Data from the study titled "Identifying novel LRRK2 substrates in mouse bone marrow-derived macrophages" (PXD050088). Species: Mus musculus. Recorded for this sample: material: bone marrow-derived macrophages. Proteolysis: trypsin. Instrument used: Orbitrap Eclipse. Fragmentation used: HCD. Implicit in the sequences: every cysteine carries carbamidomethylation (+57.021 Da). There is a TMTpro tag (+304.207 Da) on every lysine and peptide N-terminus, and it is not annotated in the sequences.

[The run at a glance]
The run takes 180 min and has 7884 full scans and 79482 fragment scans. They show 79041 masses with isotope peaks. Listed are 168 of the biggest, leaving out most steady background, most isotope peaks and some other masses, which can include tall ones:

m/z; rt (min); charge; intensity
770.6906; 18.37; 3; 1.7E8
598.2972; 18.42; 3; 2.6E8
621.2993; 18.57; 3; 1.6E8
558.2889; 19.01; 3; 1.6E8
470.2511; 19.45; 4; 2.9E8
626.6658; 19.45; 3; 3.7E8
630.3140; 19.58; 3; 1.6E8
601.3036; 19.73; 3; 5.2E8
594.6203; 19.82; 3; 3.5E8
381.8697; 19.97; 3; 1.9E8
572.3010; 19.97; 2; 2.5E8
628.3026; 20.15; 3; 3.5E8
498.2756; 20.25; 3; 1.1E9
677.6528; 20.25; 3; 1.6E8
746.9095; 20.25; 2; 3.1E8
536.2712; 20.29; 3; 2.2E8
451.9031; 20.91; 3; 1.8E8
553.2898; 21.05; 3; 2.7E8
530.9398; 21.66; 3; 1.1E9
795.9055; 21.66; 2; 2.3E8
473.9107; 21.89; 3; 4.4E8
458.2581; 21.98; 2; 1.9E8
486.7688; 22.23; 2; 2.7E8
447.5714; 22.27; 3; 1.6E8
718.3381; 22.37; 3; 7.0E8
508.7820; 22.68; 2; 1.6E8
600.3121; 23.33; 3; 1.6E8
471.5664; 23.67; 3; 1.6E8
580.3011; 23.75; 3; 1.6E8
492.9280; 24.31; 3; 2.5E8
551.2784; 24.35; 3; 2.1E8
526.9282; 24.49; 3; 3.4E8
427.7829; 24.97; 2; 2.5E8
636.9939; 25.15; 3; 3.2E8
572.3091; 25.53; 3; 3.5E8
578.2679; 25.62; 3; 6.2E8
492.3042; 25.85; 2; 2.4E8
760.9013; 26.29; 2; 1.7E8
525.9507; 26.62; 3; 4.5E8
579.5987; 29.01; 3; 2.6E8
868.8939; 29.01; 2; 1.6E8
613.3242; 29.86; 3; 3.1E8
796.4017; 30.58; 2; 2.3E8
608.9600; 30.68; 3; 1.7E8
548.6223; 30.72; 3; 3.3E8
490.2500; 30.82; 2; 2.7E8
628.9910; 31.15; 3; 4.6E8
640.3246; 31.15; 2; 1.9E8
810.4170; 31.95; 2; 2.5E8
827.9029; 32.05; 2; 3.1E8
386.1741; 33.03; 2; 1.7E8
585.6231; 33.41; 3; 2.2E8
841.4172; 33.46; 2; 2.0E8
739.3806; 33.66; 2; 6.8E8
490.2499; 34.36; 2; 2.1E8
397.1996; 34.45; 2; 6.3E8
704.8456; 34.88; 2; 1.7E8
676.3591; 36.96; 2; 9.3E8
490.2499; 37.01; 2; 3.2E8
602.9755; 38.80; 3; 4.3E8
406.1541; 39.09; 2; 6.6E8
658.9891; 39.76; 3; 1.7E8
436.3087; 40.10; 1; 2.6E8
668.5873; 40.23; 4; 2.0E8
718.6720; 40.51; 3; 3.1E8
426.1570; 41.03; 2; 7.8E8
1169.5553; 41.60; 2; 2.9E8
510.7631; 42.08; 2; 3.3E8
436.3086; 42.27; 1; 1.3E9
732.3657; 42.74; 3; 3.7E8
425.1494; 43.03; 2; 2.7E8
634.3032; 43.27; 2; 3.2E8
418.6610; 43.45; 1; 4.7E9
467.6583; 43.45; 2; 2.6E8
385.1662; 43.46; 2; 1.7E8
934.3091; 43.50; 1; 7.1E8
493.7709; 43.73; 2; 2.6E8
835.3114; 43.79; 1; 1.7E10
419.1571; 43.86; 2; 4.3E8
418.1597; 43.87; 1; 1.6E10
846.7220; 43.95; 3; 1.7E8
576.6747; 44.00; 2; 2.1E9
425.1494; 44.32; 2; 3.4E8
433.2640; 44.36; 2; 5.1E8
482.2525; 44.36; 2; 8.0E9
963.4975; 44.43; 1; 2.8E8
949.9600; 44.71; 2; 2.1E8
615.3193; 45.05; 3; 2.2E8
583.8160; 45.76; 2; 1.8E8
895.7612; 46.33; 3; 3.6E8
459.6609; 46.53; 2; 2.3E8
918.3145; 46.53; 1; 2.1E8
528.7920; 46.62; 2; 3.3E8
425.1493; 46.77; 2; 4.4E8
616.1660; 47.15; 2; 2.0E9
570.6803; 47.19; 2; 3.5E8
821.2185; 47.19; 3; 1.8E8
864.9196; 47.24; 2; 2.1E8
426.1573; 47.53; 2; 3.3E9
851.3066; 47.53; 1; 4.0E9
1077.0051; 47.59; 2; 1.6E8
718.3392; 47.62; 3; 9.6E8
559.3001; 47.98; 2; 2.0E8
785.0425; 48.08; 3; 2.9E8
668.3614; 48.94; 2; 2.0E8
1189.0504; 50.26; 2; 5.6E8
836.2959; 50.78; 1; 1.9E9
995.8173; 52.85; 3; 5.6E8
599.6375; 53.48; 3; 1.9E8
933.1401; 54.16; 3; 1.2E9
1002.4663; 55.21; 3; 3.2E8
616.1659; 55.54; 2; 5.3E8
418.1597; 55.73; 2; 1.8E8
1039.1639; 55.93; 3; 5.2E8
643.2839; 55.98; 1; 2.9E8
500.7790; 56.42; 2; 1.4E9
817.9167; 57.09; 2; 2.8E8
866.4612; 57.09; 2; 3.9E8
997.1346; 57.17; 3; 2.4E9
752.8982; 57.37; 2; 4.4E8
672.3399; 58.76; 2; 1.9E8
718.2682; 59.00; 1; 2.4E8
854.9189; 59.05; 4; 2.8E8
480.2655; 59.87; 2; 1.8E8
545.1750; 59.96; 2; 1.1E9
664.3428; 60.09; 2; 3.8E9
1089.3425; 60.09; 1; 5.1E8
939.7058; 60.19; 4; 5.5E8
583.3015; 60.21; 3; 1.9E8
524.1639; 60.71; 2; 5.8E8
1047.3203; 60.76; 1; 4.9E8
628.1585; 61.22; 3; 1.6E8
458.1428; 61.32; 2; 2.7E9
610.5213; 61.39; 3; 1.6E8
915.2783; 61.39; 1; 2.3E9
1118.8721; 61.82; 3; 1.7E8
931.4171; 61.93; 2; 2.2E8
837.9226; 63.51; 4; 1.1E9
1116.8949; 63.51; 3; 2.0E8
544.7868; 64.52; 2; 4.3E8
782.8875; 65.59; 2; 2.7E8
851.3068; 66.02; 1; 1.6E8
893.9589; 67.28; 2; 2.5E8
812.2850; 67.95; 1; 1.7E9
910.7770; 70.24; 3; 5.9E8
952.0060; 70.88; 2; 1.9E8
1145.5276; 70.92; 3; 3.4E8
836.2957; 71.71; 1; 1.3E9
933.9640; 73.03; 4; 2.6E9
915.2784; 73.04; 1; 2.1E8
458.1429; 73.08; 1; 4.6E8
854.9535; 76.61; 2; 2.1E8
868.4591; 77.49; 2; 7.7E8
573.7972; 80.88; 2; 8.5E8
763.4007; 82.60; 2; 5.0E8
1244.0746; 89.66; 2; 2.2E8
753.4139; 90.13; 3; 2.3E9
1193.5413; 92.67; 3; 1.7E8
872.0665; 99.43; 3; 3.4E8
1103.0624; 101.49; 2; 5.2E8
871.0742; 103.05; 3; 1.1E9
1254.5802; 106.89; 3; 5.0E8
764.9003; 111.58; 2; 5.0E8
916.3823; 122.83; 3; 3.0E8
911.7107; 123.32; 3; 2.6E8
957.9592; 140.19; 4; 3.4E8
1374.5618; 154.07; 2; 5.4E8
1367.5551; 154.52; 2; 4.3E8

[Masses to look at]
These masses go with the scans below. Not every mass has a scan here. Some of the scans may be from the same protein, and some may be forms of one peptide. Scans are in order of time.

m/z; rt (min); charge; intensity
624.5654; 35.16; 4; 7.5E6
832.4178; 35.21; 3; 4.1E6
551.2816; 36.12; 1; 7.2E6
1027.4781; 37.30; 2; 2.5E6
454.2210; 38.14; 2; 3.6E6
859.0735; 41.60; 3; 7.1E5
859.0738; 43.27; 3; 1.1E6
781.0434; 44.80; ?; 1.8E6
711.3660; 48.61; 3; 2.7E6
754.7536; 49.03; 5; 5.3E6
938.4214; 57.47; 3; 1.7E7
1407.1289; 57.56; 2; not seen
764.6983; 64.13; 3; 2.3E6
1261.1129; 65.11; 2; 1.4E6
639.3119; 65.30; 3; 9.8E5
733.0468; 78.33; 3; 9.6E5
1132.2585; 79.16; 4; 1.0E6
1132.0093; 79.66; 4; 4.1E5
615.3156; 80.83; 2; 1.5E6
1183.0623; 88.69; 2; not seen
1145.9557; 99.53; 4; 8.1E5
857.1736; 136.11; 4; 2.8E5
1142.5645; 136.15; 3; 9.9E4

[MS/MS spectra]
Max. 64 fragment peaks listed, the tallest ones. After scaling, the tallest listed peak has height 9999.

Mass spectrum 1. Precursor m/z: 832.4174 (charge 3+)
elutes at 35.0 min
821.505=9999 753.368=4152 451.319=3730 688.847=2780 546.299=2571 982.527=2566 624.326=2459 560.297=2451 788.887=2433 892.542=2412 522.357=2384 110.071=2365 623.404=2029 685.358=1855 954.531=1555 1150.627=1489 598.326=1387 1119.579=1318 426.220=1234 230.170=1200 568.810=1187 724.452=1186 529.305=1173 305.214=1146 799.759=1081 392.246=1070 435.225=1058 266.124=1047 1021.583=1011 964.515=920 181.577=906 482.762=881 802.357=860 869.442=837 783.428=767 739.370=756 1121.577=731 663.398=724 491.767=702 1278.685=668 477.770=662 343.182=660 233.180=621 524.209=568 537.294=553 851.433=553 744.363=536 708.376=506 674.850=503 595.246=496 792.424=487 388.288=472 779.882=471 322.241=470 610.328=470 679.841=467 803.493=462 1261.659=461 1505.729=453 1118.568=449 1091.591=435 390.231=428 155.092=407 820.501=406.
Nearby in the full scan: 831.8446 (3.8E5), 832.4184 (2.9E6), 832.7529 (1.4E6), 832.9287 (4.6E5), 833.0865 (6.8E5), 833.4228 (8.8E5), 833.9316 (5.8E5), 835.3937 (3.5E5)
Candidate: SHSS[+79.9663]PSLHQEEAPTTAK [tentative] / SHS[+79.9663]SPSLHQEEAPTTAK [tentative]
The peaks do not settle the modification site.
Fragment ions (top candidate): H immonium 110.071, internal HQ 266.124, cleaved tag 305.214, b4-H3PO4++ 343.182, b1 392.246, b6-H3PO4++ 435.225, y1 451.319, b7-H3PO4++ 491.767, y2 522.357, internal HQEE 524.209, b2 529.305, b8-H3PO4++ 560.297, b3-H2O 598.326, y3 623.404, b9-H3PO4++ 624.326, b4-H3PO4 685.358, b10-H3PO4++ 688.847, y10++ 708.376, y4 724.452, b11-H3PO4++ 753.368, b12-H3PO4++ 788.887, prec-H3PO4+++ 799.759, b11++ 802.357, y5-H2O 803.493, y5 821.505, b6-H3PO4 869.442, y6 892.542, b7-H3PO4 982.527, y7 1021.583, b8-H3PO4 1119.579, y8 1150.627, y9-NH3 1261.659, y9 1278.685, b11-H3PO4 1505.729

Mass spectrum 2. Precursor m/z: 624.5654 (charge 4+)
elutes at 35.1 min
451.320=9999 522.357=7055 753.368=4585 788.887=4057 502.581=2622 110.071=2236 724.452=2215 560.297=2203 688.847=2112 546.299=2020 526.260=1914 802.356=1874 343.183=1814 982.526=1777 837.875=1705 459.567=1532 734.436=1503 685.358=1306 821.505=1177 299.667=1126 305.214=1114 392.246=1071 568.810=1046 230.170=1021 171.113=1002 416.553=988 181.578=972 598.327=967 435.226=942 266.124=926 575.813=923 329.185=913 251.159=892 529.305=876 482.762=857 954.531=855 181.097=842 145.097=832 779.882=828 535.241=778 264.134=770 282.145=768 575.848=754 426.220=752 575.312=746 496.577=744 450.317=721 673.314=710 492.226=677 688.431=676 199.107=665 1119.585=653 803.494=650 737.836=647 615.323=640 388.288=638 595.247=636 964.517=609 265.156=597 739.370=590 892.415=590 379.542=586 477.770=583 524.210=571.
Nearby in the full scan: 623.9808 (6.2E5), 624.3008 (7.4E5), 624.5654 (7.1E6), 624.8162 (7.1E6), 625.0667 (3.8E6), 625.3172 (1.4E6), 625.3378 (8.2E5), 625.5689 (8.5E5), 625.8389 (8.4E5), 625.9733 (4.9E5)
Candidate: SHS[+79.9663]SPSLHQEEAPTTAK [fair] / SHSS[+79.9663]PSLHQEEAPTTAK [speculative]
The peaks do not settle the modification site.
Fragment ions (top candidate): H immonium 110.071, internal PT-CO 171.113, internal PT-H2O 181.097, internal PT 199.107, b2++ 265.156, internal HQ 266.124, b3-H3PO4++ 299.667, cleaved tag 305.214, b4-H3PO4++ 343.183, b1 392.246, b6-H3PO4++ 435.226, y1 451.320, b10+++ 492.226, y2 522.357, internal HQEE 524.210, b2 529.305, b11+++ 535.241, b8-H3PO4++ 560.297, y8++ 575.813, b3-H3PO4 598.327, b9++ 673.314, b4-H3PO4 685.358, b10-H3PO4++ 688.847, y4 724.452, b10++ 737.836, b11-H3PO4++ 753.368, b12-H3PO4++ 788.887, b11++ 802.356, y5-H2O 803.494, y5 821.505, b12++ 837.875, b7-H3PO4 982.526, b8-H3PO4 1119.585

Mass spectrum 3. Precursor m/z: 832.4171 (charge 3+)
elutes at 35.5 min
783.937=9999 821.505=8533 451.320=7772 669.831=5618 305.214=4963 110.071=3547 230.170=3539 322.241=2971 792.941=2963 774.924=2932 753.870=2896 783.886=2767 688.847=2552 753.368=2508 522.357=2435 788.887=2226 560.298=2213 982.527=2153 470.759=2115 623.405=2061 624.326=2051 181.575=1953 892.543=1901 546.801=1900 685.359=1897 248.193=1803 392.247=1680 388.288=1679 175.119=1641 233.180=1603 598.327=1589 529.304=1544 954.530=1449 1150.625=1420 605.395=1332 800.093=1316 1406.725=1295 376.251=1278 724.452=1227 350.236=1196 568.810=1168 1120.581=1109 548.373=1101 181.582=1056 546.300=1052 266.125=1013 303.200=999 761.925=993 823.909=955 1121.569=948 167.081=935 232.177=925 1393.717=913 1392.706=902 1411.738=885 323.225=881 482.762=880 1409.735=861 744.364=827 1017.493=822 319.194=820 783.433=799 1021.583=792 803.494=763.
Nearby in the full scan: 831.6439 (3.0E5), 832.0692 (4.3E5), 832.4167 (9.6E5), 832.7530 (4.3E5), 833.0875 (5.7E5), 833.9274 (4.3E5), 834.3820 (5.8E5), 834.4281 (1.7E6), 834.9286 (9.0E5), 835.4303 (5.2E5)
Candidate: SHS[+79.9663]SPSLHQEEAPTTAK [tentative] / SHSS[+79.9663]PSLHQEEAPTTAK [tentative] / SHSSPS[+79.9663]LHQEEAPTTAK [speculative]
The peaks do not settle the modification site.
Fragment ions (top candidate): H immonium 110.071, internal HQ 266.125, y3-H2O++ 303.200, cleaved tag 305.214, b1 392.247, y1 451.320, y2 522.357, b2 529.304, b8-H3PO4++ 560.298, b3-H3PO4 598.327, y3-H2O 605.395, y3 623.405, b9-H3PO4++ 624.326, b4-H3PO4 685.359, b10-H3PO4++ 688.847, y4 724.452, b11-H3PO4++ 753.368, b11-H3PO4++ 13C 753.870, b12-H3PO4++ 788.887, y5-H2O 803.494, y5 821.505, y6 892.543, b7-H3PO4 982.527, y7 1021.583, y8 1150.625

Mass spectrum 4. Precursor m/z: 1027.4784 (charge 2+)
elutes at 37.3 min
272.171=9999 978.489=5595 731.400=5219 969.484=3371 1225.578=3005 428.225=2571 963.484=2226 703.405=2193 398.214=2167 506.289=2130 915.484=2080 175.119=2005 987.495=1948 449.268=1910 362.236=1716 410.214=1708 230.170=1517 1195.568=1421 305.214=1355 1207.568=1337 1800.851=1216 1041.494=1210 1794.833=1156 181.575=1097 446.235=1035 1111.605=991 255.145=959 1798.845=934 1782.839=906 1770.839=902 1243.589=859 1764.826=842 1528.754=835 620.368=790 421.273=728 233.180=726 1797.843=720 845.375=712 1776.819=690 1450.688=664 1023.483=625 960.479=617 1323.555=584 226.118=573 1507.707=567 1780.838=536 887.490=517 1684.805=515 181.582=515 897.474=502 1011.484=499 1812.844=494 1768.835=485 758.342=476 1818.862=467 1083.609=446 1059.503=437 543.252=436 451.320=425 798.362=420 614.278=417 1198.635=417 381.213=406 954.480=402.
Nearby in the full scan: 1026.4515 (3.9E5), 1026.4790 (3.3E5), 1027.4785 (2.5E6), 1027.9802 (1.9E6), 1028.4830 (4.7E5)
Candidate: GSGPQPSPVSSQDSS[+79.9663]PR [good]
Fragment ions: y1 175.119, internal PQ 226.118, y2-NH3 255.145, y2 272.171, cleaved tag 305.214, b1 362.236, internal PSPV 381.213, a2 421.273, y4-H3PO4 428.225, b2 449.268, b3 506.289, y5-H3PO4 543.252, internal PVSSQD 614.278, a5 703.405, b5 731.400, y7-H3PO4 758.342, y8-H3PO4 845.375, a7 887.490, b7-H2O 897.474, b7 915.484, prec-H3PO4++ 978.489, y10-H3PO4 1041.494, a9 1083.609, b9 1111.605, b10 1198.635, y12-H3PO4 1225.578, y12 1323.555, y14-H3PO4 1450.688, y15-H3PO4 1507.707, b13 1528.754, b15-H3PO4 1684.805

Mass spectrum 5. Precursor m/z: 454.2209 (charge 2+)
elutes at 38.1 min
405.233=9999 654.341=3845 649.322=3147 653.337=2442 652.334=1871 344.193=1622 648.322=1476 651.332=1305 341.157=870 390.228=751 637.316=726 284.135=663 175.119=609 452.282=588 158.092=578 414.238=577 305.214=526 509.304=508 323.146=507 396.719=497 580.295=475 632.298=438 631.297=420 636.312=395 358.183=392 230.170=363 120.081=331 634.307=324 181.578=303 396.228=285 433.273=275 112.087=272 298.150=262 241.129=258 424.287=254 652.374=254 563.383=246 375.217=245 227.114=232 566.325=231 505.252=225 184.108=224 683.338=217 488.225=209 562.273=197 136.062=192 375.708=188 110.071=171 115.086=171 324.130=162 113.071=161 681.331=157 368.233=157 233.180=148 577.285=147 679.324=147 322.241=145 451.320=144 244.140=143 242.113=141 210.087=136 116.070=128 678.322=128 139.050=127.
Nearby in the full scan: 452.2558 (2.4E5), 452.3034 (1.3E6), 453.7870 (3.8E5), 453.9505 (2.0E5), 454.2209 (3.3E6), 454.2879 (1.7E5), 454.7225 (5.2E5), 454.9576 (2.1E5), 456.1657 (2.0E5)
Candidate: no confident match

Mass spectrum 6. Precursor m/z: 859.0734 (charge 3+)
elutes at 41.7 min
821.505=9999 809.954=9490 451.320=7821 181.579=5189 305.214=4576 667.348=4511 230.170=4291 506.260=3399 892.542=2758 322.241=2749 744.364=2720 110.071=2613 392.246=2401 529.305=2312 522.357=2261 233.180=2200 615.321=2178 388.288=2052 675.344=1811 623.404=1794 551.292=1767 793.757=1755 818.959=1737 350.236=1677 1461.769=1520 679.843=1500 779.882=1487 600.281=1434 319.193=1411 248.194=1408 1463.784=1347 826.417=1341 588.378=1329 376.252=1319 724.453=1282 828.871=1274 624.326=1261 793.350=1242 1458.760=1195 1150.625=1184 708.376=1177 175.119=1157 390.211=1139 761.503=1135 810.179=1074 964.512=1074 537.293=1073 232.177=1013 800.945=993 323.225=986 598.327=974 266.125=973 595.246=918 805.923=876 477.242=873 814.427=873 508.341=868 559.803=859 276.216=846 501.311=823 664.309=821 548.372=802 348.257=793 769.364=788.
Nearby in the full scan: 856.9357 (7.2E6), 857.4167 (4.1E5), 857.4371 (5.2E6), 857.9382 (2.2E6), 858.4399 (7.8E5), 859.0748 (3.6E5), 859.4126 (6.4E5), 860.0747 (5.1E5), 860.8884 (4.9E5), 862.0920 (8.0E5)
Candidate: SHS[+79.9663]S[+79.9663]PSLHQEEAPTTAK [fair] / SHS[+79.9663]SPS[+79.9663]LHQEEAPTTAK [speculative] / SHSS[+79.9663]PS[+79.9663]LHQEEAPTTAK [speculative]
The peaks do not settle the modification site.
Fragment ions (top candidate): H immonium 110.071, cleaved tag 305.214, b1 392.246, y1 451.320, a2 501.311, y2 522.357, b2 529.305, b3-H3PO4 598.327, b8-H3PO4++ 600.281, y3 623.404, b9-H3PO4++ 664.309, y10++ 708.376, y4 724.453, b11-H3PO4++ 793.350, y5 821.505, prec-H3PO4+++ 826.417, b12-H3PO4++ 828.871, y6 892.542, y8 1150.625

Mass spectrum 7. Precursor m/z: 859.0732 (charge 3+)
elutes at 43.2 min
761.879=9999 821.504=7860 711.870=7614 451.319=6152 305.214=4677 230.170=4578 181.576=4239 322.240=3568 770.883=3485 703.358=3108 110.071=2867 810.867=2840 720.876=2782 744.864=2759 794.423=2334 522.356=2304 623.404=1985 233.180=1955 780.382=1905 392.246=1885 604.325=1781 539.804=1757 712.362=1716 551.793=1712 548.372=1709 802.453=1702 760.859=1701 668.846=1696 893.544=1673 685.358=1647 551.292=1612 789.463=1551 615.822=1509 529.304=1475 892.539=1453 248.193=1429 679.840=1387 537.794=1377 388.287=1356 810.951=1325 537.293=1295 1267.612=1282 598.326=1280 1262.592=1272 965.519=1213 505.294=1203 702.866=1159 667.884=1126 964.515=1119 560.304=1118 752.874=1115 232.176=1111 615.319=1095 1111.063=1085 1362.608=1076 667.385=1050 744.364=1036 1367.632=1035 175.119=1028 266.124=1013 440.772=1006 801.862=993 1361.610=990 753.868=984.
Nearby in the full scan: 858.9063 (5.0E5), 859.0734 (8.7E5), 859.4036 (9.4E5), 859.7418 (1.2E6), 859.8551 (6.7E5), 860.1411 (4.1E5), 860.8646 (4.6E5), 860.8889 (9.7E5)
Candidate: SHS[+79.9663]SPS[+79.9663]LHQEEAPTTAK [tentative] / SHSS[+79.9663]PS[+79.9663]LHQEEAPTTAK [tentative]
The peaks do not settle the modification site.
Fragment ions (top candidate): H immonium 110.071, cleaved tag 305.214, b1 392.246, y1 451.319, y2 522.356, b2 529.304, b3-H3PO4 598.326, y3 623.404, b4-H3PO4 685.358, y5 821.504, y6 892.539

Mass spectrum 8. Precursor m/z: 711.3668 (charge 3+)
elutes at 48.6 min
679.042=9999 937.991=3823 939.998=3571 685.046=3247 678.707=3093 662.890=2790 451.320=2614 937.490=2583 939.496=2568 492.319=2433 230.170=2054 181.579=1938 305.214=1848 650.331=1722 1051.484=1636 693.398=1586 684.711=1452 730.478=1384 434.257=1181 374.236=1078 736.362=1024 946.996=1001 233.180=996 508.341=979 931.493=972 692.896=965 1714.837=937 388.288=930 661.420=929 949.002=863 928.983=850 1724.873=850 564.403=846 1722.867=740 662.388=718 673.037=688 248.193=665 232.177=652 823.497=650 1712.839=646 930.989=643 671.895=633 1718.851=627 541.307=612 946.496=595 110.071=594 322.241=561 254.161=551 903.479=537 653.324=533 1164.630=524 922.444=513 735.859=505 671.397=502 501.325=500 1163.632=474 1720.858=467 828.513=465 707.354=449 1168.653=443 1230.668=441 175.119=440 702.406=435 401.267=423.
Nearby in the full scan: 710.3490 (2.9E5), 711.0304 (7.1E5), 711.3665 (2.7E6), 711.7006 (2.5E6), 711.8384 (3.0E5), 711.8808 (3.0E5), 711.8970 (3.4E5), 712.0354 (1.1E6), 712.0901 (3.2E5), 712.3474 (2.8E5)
Candidate: ETDGSQEPRPS[+79.9663]LK [firm]
Fragment ions: cleaved tag 305.214, b1 434.257, y1 451.320, y6-H3PO4++ 492.319, y6++ 541.307, y2 564.403, b3 650.331, prec-H3PO4+++ 678.707, y10-H3PO4++ 692.896, y10-H3PO4++ 13C 693.398, b4 707.354, y4-H3PO4 730.478, b11-H3PO4++ 735.859, b6 922.444, b7 1051.484

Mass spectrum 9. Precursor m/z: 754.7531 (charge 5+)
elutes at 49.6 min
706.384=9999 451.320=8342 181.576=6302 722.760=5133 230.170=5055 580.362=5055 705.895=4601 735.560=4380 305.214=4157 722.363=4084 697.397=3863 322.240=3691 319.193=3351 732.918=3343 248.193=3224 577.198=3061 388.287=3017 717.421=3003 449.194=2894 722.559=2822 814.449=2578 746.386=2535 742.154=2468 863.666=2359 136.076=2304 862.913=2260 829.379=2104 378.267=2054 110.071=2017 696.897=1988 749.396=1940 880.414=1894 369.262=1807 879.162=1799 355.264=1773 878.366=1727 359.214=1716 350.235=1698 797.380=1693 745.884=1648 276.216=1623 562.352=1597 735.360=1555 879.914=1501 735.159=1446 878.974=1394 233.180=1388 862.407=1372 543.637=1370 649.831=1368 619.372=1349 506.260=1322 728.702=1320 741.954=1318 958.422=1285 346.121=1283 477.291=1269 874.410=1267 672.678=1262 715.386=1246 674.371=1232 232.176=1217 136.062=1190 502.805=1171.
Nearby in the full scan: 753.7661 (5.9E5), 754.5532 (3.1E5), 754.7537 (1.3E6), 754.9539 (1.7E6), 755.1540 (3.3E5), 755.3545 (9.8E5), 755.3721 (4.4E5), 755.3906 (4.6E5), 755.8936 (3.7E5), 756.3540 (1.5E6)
Candidate: KM[+15.9949]S[+79.9663]DDDEDDEEEYGKEEHEK [firm]
Fragment ions: H immonium 110.071, Y immonium 136.076, cleaved tag 305.214, y3++ 359.214, b1++ 369.262, y1 451.320, b3-H3PO4++ 477.291, y2-H2O 562.352, y2 580.362, internal GKE 619.372, b6-H3PO4++ 649.831, y3 717.421, y7++ 732.918, prec-H3PO4^5 735.159, prec-H3PO4^5 13C 735.360, prec-H3PO4^5 13C2 735.560, prec-CH4SO^5 741.954, prec-CH4SO^5 13C 742.154, y8++ 814.449, b9-H3PO4++ 829.379, b9++ 878.366, y9++ 878.974, b11-H3PO4++ 958.422

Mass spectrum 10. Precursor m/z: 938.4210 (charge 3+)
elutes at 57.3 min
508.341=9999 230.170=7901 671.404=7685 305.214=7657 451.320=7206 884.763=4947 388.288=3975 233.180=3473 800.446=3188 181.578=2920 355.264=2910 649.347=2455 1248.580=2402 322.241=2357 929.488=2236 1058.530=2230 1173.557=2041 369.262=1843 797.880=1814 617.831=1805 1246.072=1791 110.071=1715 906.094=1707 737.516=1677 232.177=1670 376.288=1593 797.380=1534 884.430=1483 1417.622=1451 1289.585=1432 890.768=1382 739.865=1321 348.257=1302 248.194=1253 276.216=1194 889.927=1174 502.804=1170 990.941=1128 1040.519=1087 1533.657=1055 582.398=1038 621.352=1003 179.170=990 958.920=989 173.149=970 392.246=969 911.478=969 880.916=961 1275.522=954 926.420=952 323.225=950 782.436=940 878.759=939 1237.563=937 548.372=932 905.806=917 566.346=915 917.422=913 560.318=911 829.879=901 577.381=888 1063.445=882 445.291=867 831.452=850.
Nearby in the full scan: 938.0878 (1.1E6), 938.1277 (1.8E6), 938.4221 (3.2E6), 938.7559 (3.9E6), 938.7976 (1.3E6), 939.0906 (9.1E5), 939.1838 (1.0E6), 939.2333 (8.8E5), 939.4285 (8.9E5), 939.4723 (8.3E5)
Candidate: KM[+15.9949]S[+79.9663]DDDEDDEEEYGK [firm]
Fragment ions: cleaved tag 305.214, b1++ 369.262, y1 451.320, y2 508.341, y3 671.404, b1 737.516, y4-H2O 782.436, y4 800.446, y5-H2O 911.478, y5 929.488, y6-H2O 1040.519, y6 1058.530, y7 1173.557, y9 1417.622

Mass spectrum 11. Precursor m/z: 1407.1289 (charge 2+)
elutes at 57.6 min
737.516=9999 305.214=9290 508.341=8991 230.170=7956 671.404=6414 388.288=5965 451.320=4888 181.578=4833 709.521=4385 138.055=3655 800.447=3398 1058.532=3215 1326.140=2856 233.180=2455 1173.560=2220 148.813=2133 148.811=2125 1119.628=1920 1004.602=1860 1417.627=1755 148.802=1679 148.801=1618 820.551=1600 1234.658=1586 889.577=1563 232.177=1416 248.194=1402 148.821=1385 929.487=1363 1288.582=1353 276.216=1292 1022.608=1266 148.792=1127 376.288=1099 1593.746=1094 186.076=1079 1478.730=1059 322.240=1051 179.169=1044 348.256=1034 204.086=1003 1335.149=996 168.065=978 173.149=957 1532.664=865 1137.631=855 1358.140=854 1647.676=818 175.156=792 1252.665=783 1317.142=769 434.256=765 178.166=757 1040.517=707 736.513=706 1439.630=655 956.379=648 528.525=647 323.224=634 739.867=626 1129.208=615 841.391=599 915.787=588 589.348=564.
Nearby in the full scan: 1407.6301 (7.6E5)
Same neutral mass as scan 10, in a different charge state and at about the same time. Recurring here: scan 10's y1, y2, y3, y4, y5, y6, y7 and y9.
Candidate: KM[+15.9949]S[+79.9663]DDDEDDEEEYGK [firm]
Fragment ions: cleaved tag 305.214, y1 451.320, y2 508.341, y3 671.404, a1 709.521, b1 737.516, y4 800.447, b2-CH4SO 820.551, y5 929.487, y6-H2O 1040.517, y6 1058.532, y7 1173.560, y8 1288.582, prec-H3PO4++ 1358.140, y9 1417.627, y10 1532.664, y11 1647.676

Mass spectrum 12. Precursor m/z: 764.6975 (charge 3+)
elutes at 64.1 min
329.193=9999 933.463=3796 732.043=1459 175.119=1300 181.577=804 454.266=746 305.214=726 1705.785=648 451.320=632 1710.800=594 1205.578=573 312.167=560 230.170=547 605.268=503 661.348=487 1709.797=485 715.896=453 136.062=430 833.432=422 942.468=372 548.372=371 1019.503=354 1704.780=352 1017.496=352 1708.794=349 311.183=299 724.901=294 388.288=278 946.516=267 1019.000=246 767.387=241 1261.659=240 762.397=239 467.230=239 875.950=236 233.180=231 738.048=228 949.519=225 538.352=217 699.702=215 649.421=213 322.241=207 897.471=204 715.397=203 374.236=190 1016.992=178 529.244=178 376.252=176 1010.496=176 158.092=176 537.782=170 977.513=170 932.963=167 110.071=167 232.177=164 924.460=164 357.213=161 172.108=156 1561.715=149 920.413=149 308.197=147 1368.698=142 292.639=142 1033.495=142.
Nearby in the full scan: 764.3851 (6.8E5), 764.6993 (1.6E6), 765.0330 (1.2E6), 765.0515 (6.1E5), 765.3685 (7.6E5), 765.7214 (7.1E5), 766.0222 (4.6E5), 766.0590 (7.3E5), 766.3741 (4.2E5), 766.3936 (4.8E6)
Candidate: PGSDTALTVDRTYS[+79.9663]DPGR [tentative] / PGSDTALTVDRT[+79.9663]YSDPGR [tentative]
The peaks do not settle the modification site.
Fragment ions (top candidate): y1-NH3 158.092, y1 175.119, cleaved tag 305.214, y3-H2O 311.183, y3-NH3 312.167, y3 329.193, y8-H3PO4++ 467.230, b4 661.348, prec-H3PO4+++ 732.043, b5 762.397, y14-H3PO4++ 767.387, b6 833.432, b14-H3PO4++ 875.950, b7 946.516, b17-H3PO4++ 1010.496, b10 1261.659

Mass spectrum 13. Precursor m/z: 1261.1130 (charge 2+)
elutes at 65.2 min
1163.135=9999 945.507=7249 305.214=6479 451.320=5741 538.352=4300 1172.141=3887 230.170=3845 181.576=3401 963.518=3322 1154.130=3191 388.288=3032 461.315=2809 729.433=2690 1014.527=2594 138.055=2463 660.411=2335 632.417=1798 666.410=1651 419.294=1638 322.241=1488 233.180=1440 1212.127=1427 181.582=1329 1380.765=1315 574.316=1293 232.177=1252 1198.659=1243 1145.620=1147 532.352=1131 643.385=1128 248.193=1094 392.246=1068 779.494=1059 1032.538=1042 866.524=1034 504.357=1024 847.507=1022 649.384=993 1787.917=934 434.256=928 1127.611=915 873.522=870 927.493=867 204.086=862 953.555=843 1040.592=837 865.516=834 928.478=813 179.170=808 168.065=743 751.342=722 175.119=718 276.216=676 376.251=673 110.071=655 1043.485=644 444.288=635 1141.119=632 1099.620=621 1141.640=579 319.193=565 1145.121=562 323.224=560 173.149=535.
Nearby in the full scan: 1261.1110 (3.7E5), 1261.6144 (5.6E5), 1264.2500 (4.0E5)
Candidate: RAQS[+79.9663]TDS[+79.9663]LGTSSSLQSK [fair] / RAQS[+79.9663]TDSLGT[+79.9663]SSSLQSK [speculative] / RAQST[+79.9663]DS[+79.9663]LGTSSSLQSK [speculative]
The peaks do not settle the modification site.
Fragment ions (top candidate): cleaved tag 305.214, y1 451.320, b1 461.315, a2 504.357, b2 532.352, y2 538.352, a3 632.417, b3-NH3 643.385, y3-NH3 649.384, b3 660.411, y3 666.410, b4-H3PO4 729.433, y4 779.494, y5 866.524, b6-H3PO4 945.507, y6 953.555, y7 1040.592, b6 1043.485, y8 1141.640, y9 1198.659, prec-H3PO4++ 1212.127, y11-H3PO4 1380.765

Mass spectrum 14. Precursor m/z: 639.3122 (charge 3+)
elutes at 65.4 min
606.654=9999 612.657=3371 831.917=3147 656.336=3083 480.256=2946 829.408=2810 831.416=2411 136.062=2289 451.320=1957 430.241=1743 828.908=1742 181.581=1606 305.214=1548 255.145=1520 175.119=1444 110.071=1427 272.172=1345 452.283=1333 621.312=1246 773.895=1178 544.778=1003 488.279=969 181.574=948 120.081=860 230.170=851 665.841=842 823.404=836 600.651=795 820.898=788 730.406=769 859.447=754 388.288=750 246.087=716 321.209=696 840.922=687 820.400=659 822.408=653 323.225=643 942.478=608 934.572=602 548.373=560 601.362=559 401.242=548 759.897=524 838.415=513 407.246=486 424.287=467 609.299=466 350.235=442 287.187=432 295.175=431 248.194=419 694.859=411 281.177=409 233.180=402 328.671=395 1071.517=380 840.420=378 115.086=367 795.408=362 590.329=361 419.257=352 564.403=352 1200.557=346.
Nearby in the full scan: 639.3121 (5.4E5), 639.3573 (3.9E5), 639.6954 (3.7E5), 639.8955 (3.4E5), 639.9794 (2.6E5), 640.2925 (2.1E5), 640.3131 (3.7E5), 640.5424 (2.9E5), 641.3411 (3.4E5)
Candidate: NS[+79.9663]LEEFRPEASPR [firm]
Fragment ions: F immonium 120.081, y1 175.119, y2-NH3 255.145, y2 272.172, cleaved tag 305.214, y6++ 328.671, b1 419.257, y4 430.241, y8++ 480.256, b2-H3PO4 488.279, y9++ 544.778, b3-H3PO4 601.362, prec-H3PO4+++ 606.654, y10++ 609.299, y6 656.336, y11++ 665.841, b9-H3PO4++ 694.859, b4-H3PO4 730.406, b11-H3PO4++ 773.895, y7-NH3 795.408, b5-H3PO4 859.447, y8-NH3 942.478, y9-NH3 1071.517, y10-NH3 1200.557

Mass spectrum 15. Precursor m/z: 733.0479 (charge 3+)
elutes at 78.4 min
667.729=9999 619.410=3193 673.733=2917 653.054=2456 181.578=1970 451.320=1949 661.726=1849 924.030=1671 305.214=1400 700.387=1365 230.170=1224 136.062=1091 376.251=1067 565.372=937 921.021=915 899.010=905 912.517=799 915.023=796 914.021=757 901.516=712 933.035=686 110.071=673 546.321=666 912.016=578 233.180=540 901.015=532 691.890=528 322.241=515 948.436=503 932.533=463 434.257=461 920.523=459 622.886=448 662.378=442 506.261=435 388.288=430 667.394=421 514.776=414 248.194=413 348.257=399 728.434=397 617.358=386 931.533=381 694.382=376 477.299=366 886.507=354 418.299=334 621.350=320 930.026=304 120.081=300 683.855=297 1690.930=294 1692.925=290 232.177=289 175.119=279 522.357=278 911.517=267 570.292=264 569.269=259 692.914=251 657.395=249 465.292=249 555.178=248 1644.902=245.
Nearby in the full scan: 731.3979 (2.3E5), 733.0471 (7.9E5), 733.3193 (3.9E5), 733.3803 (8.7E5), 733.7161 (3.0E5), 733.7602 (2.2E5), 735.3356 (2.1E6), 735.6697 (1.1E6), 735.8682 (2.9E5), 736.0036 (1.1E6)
Candidate: ATS[+79.9663]AAS[+79.9663]DRQIIPAK [firm]
Fragment ions: cleaved tag 305.214, a1 348.257, b1 376.251, y1 451.320, b2 477.299, y2 522.357, b3-H3PO4 546.321, y7++ 565.372, b4-H3PO4 617.358, y3 619.410, y8++ 622.886, y9-H3PO4++ 657.395, y10-H3PO4++ 692.914, prec-H3PO4+++ 700.387, y11-H3PO4++ 728.434

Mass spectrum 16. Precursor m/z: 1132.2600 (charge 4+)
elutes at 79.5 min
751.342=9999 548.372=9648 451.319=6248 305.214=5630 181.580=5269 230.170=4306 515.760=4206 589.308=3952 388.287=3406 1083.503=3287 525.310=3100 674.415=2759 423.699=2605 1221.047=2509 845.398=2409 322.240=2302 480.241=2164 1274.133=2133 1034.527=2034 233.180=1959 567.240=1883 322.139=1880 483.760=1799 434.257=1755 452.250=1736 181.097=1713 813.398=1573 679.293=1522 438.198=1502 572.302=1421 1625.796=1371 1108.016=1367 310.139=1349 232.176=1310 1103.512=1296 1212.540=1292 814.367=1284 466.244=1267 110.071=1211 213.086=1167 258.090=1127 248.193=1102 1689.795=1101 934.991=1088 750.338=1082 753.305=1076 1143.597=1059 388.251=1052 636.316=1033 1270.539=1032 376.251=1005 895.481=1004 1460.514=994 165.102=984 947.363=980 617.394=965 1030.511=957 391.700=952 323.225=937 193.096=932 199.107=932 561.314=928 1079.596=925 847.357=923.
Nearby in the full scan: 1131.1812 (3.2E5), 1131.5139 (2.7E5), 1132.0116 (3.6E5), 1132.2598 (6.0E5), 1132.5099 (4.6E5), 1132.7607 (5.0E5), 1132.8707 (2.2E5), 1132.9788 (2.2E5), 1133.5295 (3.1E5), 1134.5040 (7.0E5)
Candidate: M[+15.9949]HPCLALGSTEGDPTVPPDQEGETSCEDDLGHGS[+79.9663]PK at M+1 [good]
Fragment ions: H immonium 110.071, cleaved tag 305.214, internal PPD 310.139, b4++ 423.699, internal PPDQ 438.198, y1 451.319, b1 452.250, b5++ 480.241, b6++ 515.760, b2-CH4SO 525.310, y2 548.372, a2 561.314, internal PPDQE 567.240, b7++ 572.302, b2 589.308, y3-H3PO4 617.394, y4-H3PO4 674.415, b13++ 845.398, b5-CH4SO 895.481, b6 1030.511, b7-CH4SO 1079.596, b7 1143.597, y20-H3PO4++ 1221.047, b13-CH4SO 1625.796, b13 1689.795

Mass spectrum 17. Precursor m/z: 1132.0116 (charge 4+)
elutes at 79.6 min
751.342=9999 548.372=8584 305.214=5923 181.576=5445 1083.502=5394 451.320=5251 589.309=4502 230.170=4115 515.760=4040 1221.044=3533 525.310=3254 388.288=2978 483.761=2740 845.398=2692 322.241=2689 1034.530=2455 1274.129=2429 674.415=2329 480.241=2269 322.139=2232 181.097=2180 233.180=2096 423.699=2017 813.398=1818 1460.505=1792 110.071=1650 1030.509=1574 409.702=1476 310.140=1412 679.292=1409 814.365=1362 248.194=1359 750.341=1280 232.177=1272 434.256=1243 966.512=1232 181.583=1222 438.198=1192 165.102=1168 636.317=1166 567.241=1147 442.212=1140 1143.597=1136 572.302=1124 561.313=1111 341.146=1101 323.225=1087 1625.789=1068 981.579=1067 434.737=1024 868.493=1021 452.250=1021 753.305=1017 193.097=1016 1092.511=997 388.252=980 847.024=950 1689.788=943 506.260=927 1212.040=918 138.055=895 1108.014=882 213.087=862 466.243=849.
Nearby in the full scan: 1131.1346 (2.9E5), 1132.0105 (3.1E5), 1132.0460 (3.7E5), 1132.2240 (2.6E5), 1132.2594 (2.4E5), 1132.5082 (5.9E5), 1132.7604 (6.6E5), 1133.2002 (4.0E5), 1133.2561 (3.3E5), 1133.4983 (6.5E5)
Candidate: M[+15.9949]HPCLALGSTEGDPTVPPDQEGETSCEDDLGHGS[+79.9663]PK [good]
Fragment ions: H immonium 110.071, cleaved tag 305.214, internal PPD 310.140, internal PDQ 341.146, b4++ 423.699, internal PPDQ 438.198, internal PCLA 442.212, y1 451.320, b1 452.250, b5++ 480.241, b6++ 515.760, b2-CH4SO 525.310, y2 548.372, a2 561.313, internal PPDQE 567.241, b7++ 572.302, b2 589.309, y4-H3PO4 674.415, b13++ 845.398, y20+++ 847.024, y6-H3PO4 868.493, b6-CH4SO 966.512, y7-H3PO4 981.579, b6 1030.509, b7 1143.597, y20-H3PO4++ 1221.044, b13-CH4SO 1625.789, b13 1689.788

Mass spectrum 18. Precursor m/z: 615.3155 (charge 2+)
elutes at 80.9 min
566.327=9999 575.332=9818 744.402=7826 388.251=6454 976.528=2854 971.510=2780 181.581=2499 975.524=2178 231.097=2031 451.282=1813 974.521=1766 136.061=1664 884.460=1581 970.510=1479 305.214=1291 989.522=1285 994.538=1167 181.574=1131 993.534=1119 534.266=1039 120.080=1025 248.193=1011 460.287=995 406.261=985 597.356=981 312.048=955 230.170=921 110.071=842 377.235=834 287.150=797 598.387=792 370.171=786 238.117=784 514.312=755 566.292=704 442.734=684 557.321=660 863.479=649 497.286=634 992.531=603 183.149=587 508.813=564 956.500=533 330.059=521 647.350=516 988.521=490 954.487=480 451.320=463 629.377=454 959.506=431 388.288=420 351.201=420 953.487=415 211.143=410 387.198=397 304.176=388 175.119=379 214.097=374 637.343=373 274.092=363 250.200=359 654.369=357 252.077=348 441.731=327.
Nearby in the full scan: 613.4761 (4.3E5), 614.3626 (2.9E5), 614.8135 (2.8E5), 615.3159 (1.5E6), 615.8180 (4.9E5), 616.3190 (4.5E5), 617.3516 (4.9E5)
Candidate: T[+79.9663]PIFRPD [firm]
Fragment ions: F immonium 120.080, y2 231.097, cleaved tag 305.214, y3-NH3 370.171, y3 387.198, b5-H3PO4++ 451.282, internal PIFR 514.312, y4 534.266, prec-H3PO4++ 566.327, b3-H3PO4 598.387, y5 647.350, y6 744.402

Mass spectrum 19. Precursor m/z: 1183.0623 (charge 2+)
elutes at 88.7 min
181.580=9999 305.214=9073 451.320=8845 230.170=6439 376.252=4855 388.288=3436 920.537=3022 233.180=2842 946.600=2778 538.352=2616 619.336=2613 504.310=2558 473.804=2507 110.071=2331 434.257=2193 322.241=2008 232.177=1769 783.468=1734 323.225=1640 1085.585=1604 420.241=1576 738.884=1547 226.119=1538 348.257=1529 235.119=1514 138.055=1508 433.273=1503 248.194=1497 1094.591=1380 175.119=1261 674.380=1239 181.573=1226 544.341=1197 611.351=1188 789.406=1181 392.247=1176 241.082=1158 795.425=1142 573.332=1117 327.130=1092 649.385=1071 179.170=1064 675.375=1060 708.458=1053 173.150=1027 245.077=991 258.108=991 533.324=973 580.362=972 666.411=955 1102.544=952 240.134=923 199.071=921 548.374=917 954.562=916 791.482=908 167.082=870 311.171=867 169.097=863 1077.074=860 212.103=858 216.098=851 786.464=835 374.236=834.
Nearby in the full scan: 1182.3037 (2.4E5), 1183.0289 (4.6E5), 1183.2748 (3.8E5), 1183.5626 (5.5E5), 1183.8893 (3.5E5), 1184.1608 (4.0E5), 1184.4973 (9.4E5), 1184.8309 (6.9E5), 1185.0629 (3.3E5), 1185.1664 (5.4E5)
Candidate: AQS[+79.9663]TDS[+79.9663]LGTSSSLQSK [speculative] / AQS[+79.9663]TDSLGTSSS[+79.9663]LQSK [speculative] / AQS[+79.9663]TDSLGTS[+79.9663]SSLQSK [speculative] / AQS[+79.9663]TDSLGTSS[+79.9663]SLQSK [speculative]
The peaks do not settle the modification site.
Fragment ions (top candidate): cleaved tag 305.214, a1 348.257, b1 376.252, y1 451.320, b2 504.310, y2 538.352, b3-H3PO4 573.332, y3-NH3 649.385, y3 666.411, b4-H3PO4 674.380, b5-H3PO4 789.406

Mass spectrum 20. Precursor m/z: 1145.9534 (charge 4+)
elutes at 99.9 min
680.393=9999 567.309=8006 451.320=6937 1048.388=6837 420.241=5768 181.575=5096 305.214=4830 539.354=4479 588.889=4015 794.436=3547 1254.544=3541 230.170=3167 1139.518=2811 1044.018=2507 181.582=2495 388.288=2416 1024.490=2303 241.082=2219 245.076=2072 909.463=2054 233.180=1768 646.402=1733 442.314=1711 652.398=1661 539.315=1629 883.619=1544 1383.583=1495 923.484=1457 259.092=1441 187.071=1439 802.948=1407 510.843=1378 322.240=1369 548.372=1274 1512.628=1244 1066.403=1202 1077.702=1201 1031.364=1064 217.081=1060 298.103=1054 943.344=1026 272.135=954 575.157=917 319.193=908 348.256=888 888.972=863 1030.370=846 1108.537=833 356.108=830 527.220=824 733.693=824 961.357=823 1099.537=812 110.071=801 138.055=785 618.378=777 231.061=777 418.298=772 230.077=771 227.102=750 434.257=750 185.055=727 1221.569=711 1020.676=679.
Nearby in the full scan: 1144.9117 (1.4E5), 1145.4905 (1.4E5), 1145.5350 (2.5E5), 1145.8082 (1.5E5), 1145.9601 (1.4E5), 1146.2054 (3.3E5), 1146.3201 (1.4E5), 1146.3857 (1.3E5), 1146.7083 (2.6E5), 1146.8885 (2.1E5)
Candidate: DFINDDDDEEEGEEDEGS[+79.9663]DS[+79.9663]GDS[+79.9663]EDDVGHKK [good]
Fragment ions: H immonium 110.071, internal EG 187.071, internal DE-CO 217.081, internal ND 230.077, internal DD 231.061, internal EE-H2O 241.082, internal DE 245.076, internal EE 259.092, cleaved tag 305.214, b1 420.241, y2++ 442.314, y1 451.320, y3++ 510.843, a2 539.315, y4++ 539.354, b2 567.309, y5++ 588.889, y6++ 646.402, a3 652.398, b3 680.393, b4 794.436, y9-H3PO4++ 802.948, y2 883.619, y11-H3PO4++ 888.972, b5 909.463, y3 1020.676, b6 1024.490, y4 1077.702, b7 1139.518, b8 1254.544, b9 1383.583, b10 1512.628

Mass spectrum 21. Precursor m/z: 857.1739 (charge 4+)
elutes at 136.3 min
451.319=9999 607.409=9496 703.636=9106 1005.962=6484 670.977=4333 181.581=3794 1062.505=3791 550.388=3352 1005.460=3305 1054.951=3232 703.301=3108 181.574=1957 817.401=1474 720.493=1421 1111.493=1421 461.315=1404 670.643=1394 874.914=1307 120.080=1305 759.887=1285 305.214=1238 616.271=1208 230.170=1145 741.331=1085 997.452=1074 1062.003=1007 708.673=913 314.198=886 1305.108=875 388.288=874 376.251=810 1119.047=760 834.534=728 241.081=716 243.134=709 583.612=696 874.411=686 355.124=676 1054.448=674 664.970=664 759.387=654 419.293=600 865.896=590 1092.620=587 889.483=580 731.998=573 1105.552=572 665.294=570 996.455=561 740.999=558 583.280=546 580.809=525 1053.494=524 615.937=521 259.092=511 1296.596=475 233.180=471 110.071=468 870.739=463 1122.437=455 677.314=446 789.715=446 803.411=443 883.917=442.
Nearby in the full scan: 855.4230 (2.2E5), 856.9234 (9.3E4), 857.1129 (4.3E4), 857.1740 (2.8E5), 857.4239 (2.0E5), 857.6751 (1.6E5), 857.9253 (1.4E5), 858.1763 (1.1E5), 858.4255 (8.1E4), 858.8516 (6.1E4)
Candidate: RPS[+79.9663]FDDRLEDDDFDLIEENLGVK [firm]
Fragment ions: F immonium 120.080, internal EE-H2O 241.081, internal LE 243.134, internal EE 259.092, cleaved tag 305.214, b3-H3PO4++ 314.198, y1 451.319, b1 461.315, y2 550.388, b7-H3PO4++ 580.809, y3 607.409, b12+++ 615.937, b14+++ 703.301, y4 720.493, b15+++ 740.999, b15+++ 13C 741.331, b10-H3PO4++ 759.387, y5 834.534, b11++ 865.896, b12-H3PO4++ 874.411, b12-H3PO4++ 13C 874.914, b5-H3PO4 889.483, b14-H3PO4++ 1005.460, b14-H3PO4++ 13C 1005.962, b14++ 1054.448, b15-H3PO4++ 1062.003, y7 1092.620

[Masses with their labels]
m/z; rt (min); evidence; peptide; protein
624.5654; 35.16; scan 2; SHS[+79.9663]SPSLHQEEAPTTAK (site uncertain); Psd4
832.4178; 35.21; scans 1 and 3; SHSS[+79.9663]PSLHQEEAPTTAK (site uncertain); Psd4
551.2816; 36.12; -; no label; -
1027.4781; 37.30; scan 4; GSGPQPSPVSSQDSS[+79.9663]PR; Psd4
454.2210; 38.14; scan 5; no label; -
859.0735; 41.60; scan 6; SHS[+79.9663]S[+79.9663]PSLHQEEAPTTAK (site uncertain); Psd4
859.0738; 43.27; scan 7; SHS[+79.9663]SPS[+79.9663]LHQEEAPTTAK (site uncertain); Psd4
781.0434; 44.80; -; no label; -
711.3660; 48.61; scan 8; ETDGSQEPRPS[+79.9663]LK; Psd4
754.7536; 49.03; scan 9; KM[+15.9949]S[+79.9663]DDDEDDEEEYGKEEHEK; Supt6h
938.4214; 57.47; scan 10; KM[+15.9949]S[+79.9663]DDDEDDEEEYGK; Supt6h
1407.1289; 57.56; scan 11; KM[+15.9949]S[+79.9663]DDDEDDEEEYGK; Supt6h
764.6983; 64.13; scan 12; PGSDTALTVDRTYS[+79.9663]DPGR (site uncertain); Tmcc3
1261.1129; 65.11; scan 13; RAQS[+79.9663]TDS[+79.9663]LGTSSSLQSK (site uncertain); Rabep1
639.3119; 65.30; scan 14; NS[+79.9663]LEEFRPEASPR; Tmcc3
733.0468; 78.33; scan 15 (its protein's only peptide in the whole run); ATS[+79.9663]AAS[+79.9663]DRQIIPAK; Arl14ep (rests on one peptide)
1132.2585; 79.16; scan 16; M[+15.9949]HPCLALGSTEGDPTVPPDQEGETSCEDDLGHGS[+79.9663]PK at M+1; Psd4
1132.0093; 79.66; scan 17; M[+15.9949]HPCLALGSTEGDPTVPPDQEGETSCEDDLGHGS[+79.9663]PK; Psd4
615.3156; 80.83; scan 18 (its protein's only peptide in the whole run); T[+79.9663]PIFRPD; Chic2 (rests on one peptide)
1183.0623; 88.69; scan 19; AQS[+79.9663]TDS[+79.9663]LGTSSSLQSK (only a guess); Rabep1, if the peptide is right
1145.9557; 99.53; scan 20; DFINDDDDEEEGEEDEGS[+79.9663]DS[+79.9663]GDS[+79.9663]EDDVGHKK; Supt6h
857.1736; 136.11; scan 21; RPS[+79.9663]FDDRLEDDDFDLIEENLGVK; Supt6h
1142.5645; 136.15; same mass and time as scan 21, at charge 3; RPS[+79.9663]FDDRLEDDDFDLIEENLGVK; Supt6h

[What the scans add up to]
- Scans 1, 2, 3, 4, 6, 7, 8, 16 and 17: 4 peptides of PH and SEC7 domain-containing protein 4 (Psd4, Q8BLR5). These scans cover residues 283-318, 421-437, 952-964 and 966-982 of its 1005 residues.
- Scans 9, 10, 11, 20 and 21: 4 peptides of Transcription elongation factor SPT6 (Supt6h, Q62383). These scans cover residues 56-86, 89-111 and 123-142 of its 1726 residues.
- Scans 12 and 14: 2 peptides of Transmembrane and coiled-coil domain protein 3 (Tmcc3, Q8R310). These scans cover residues 2-19 and 225-237 of its 477 residues.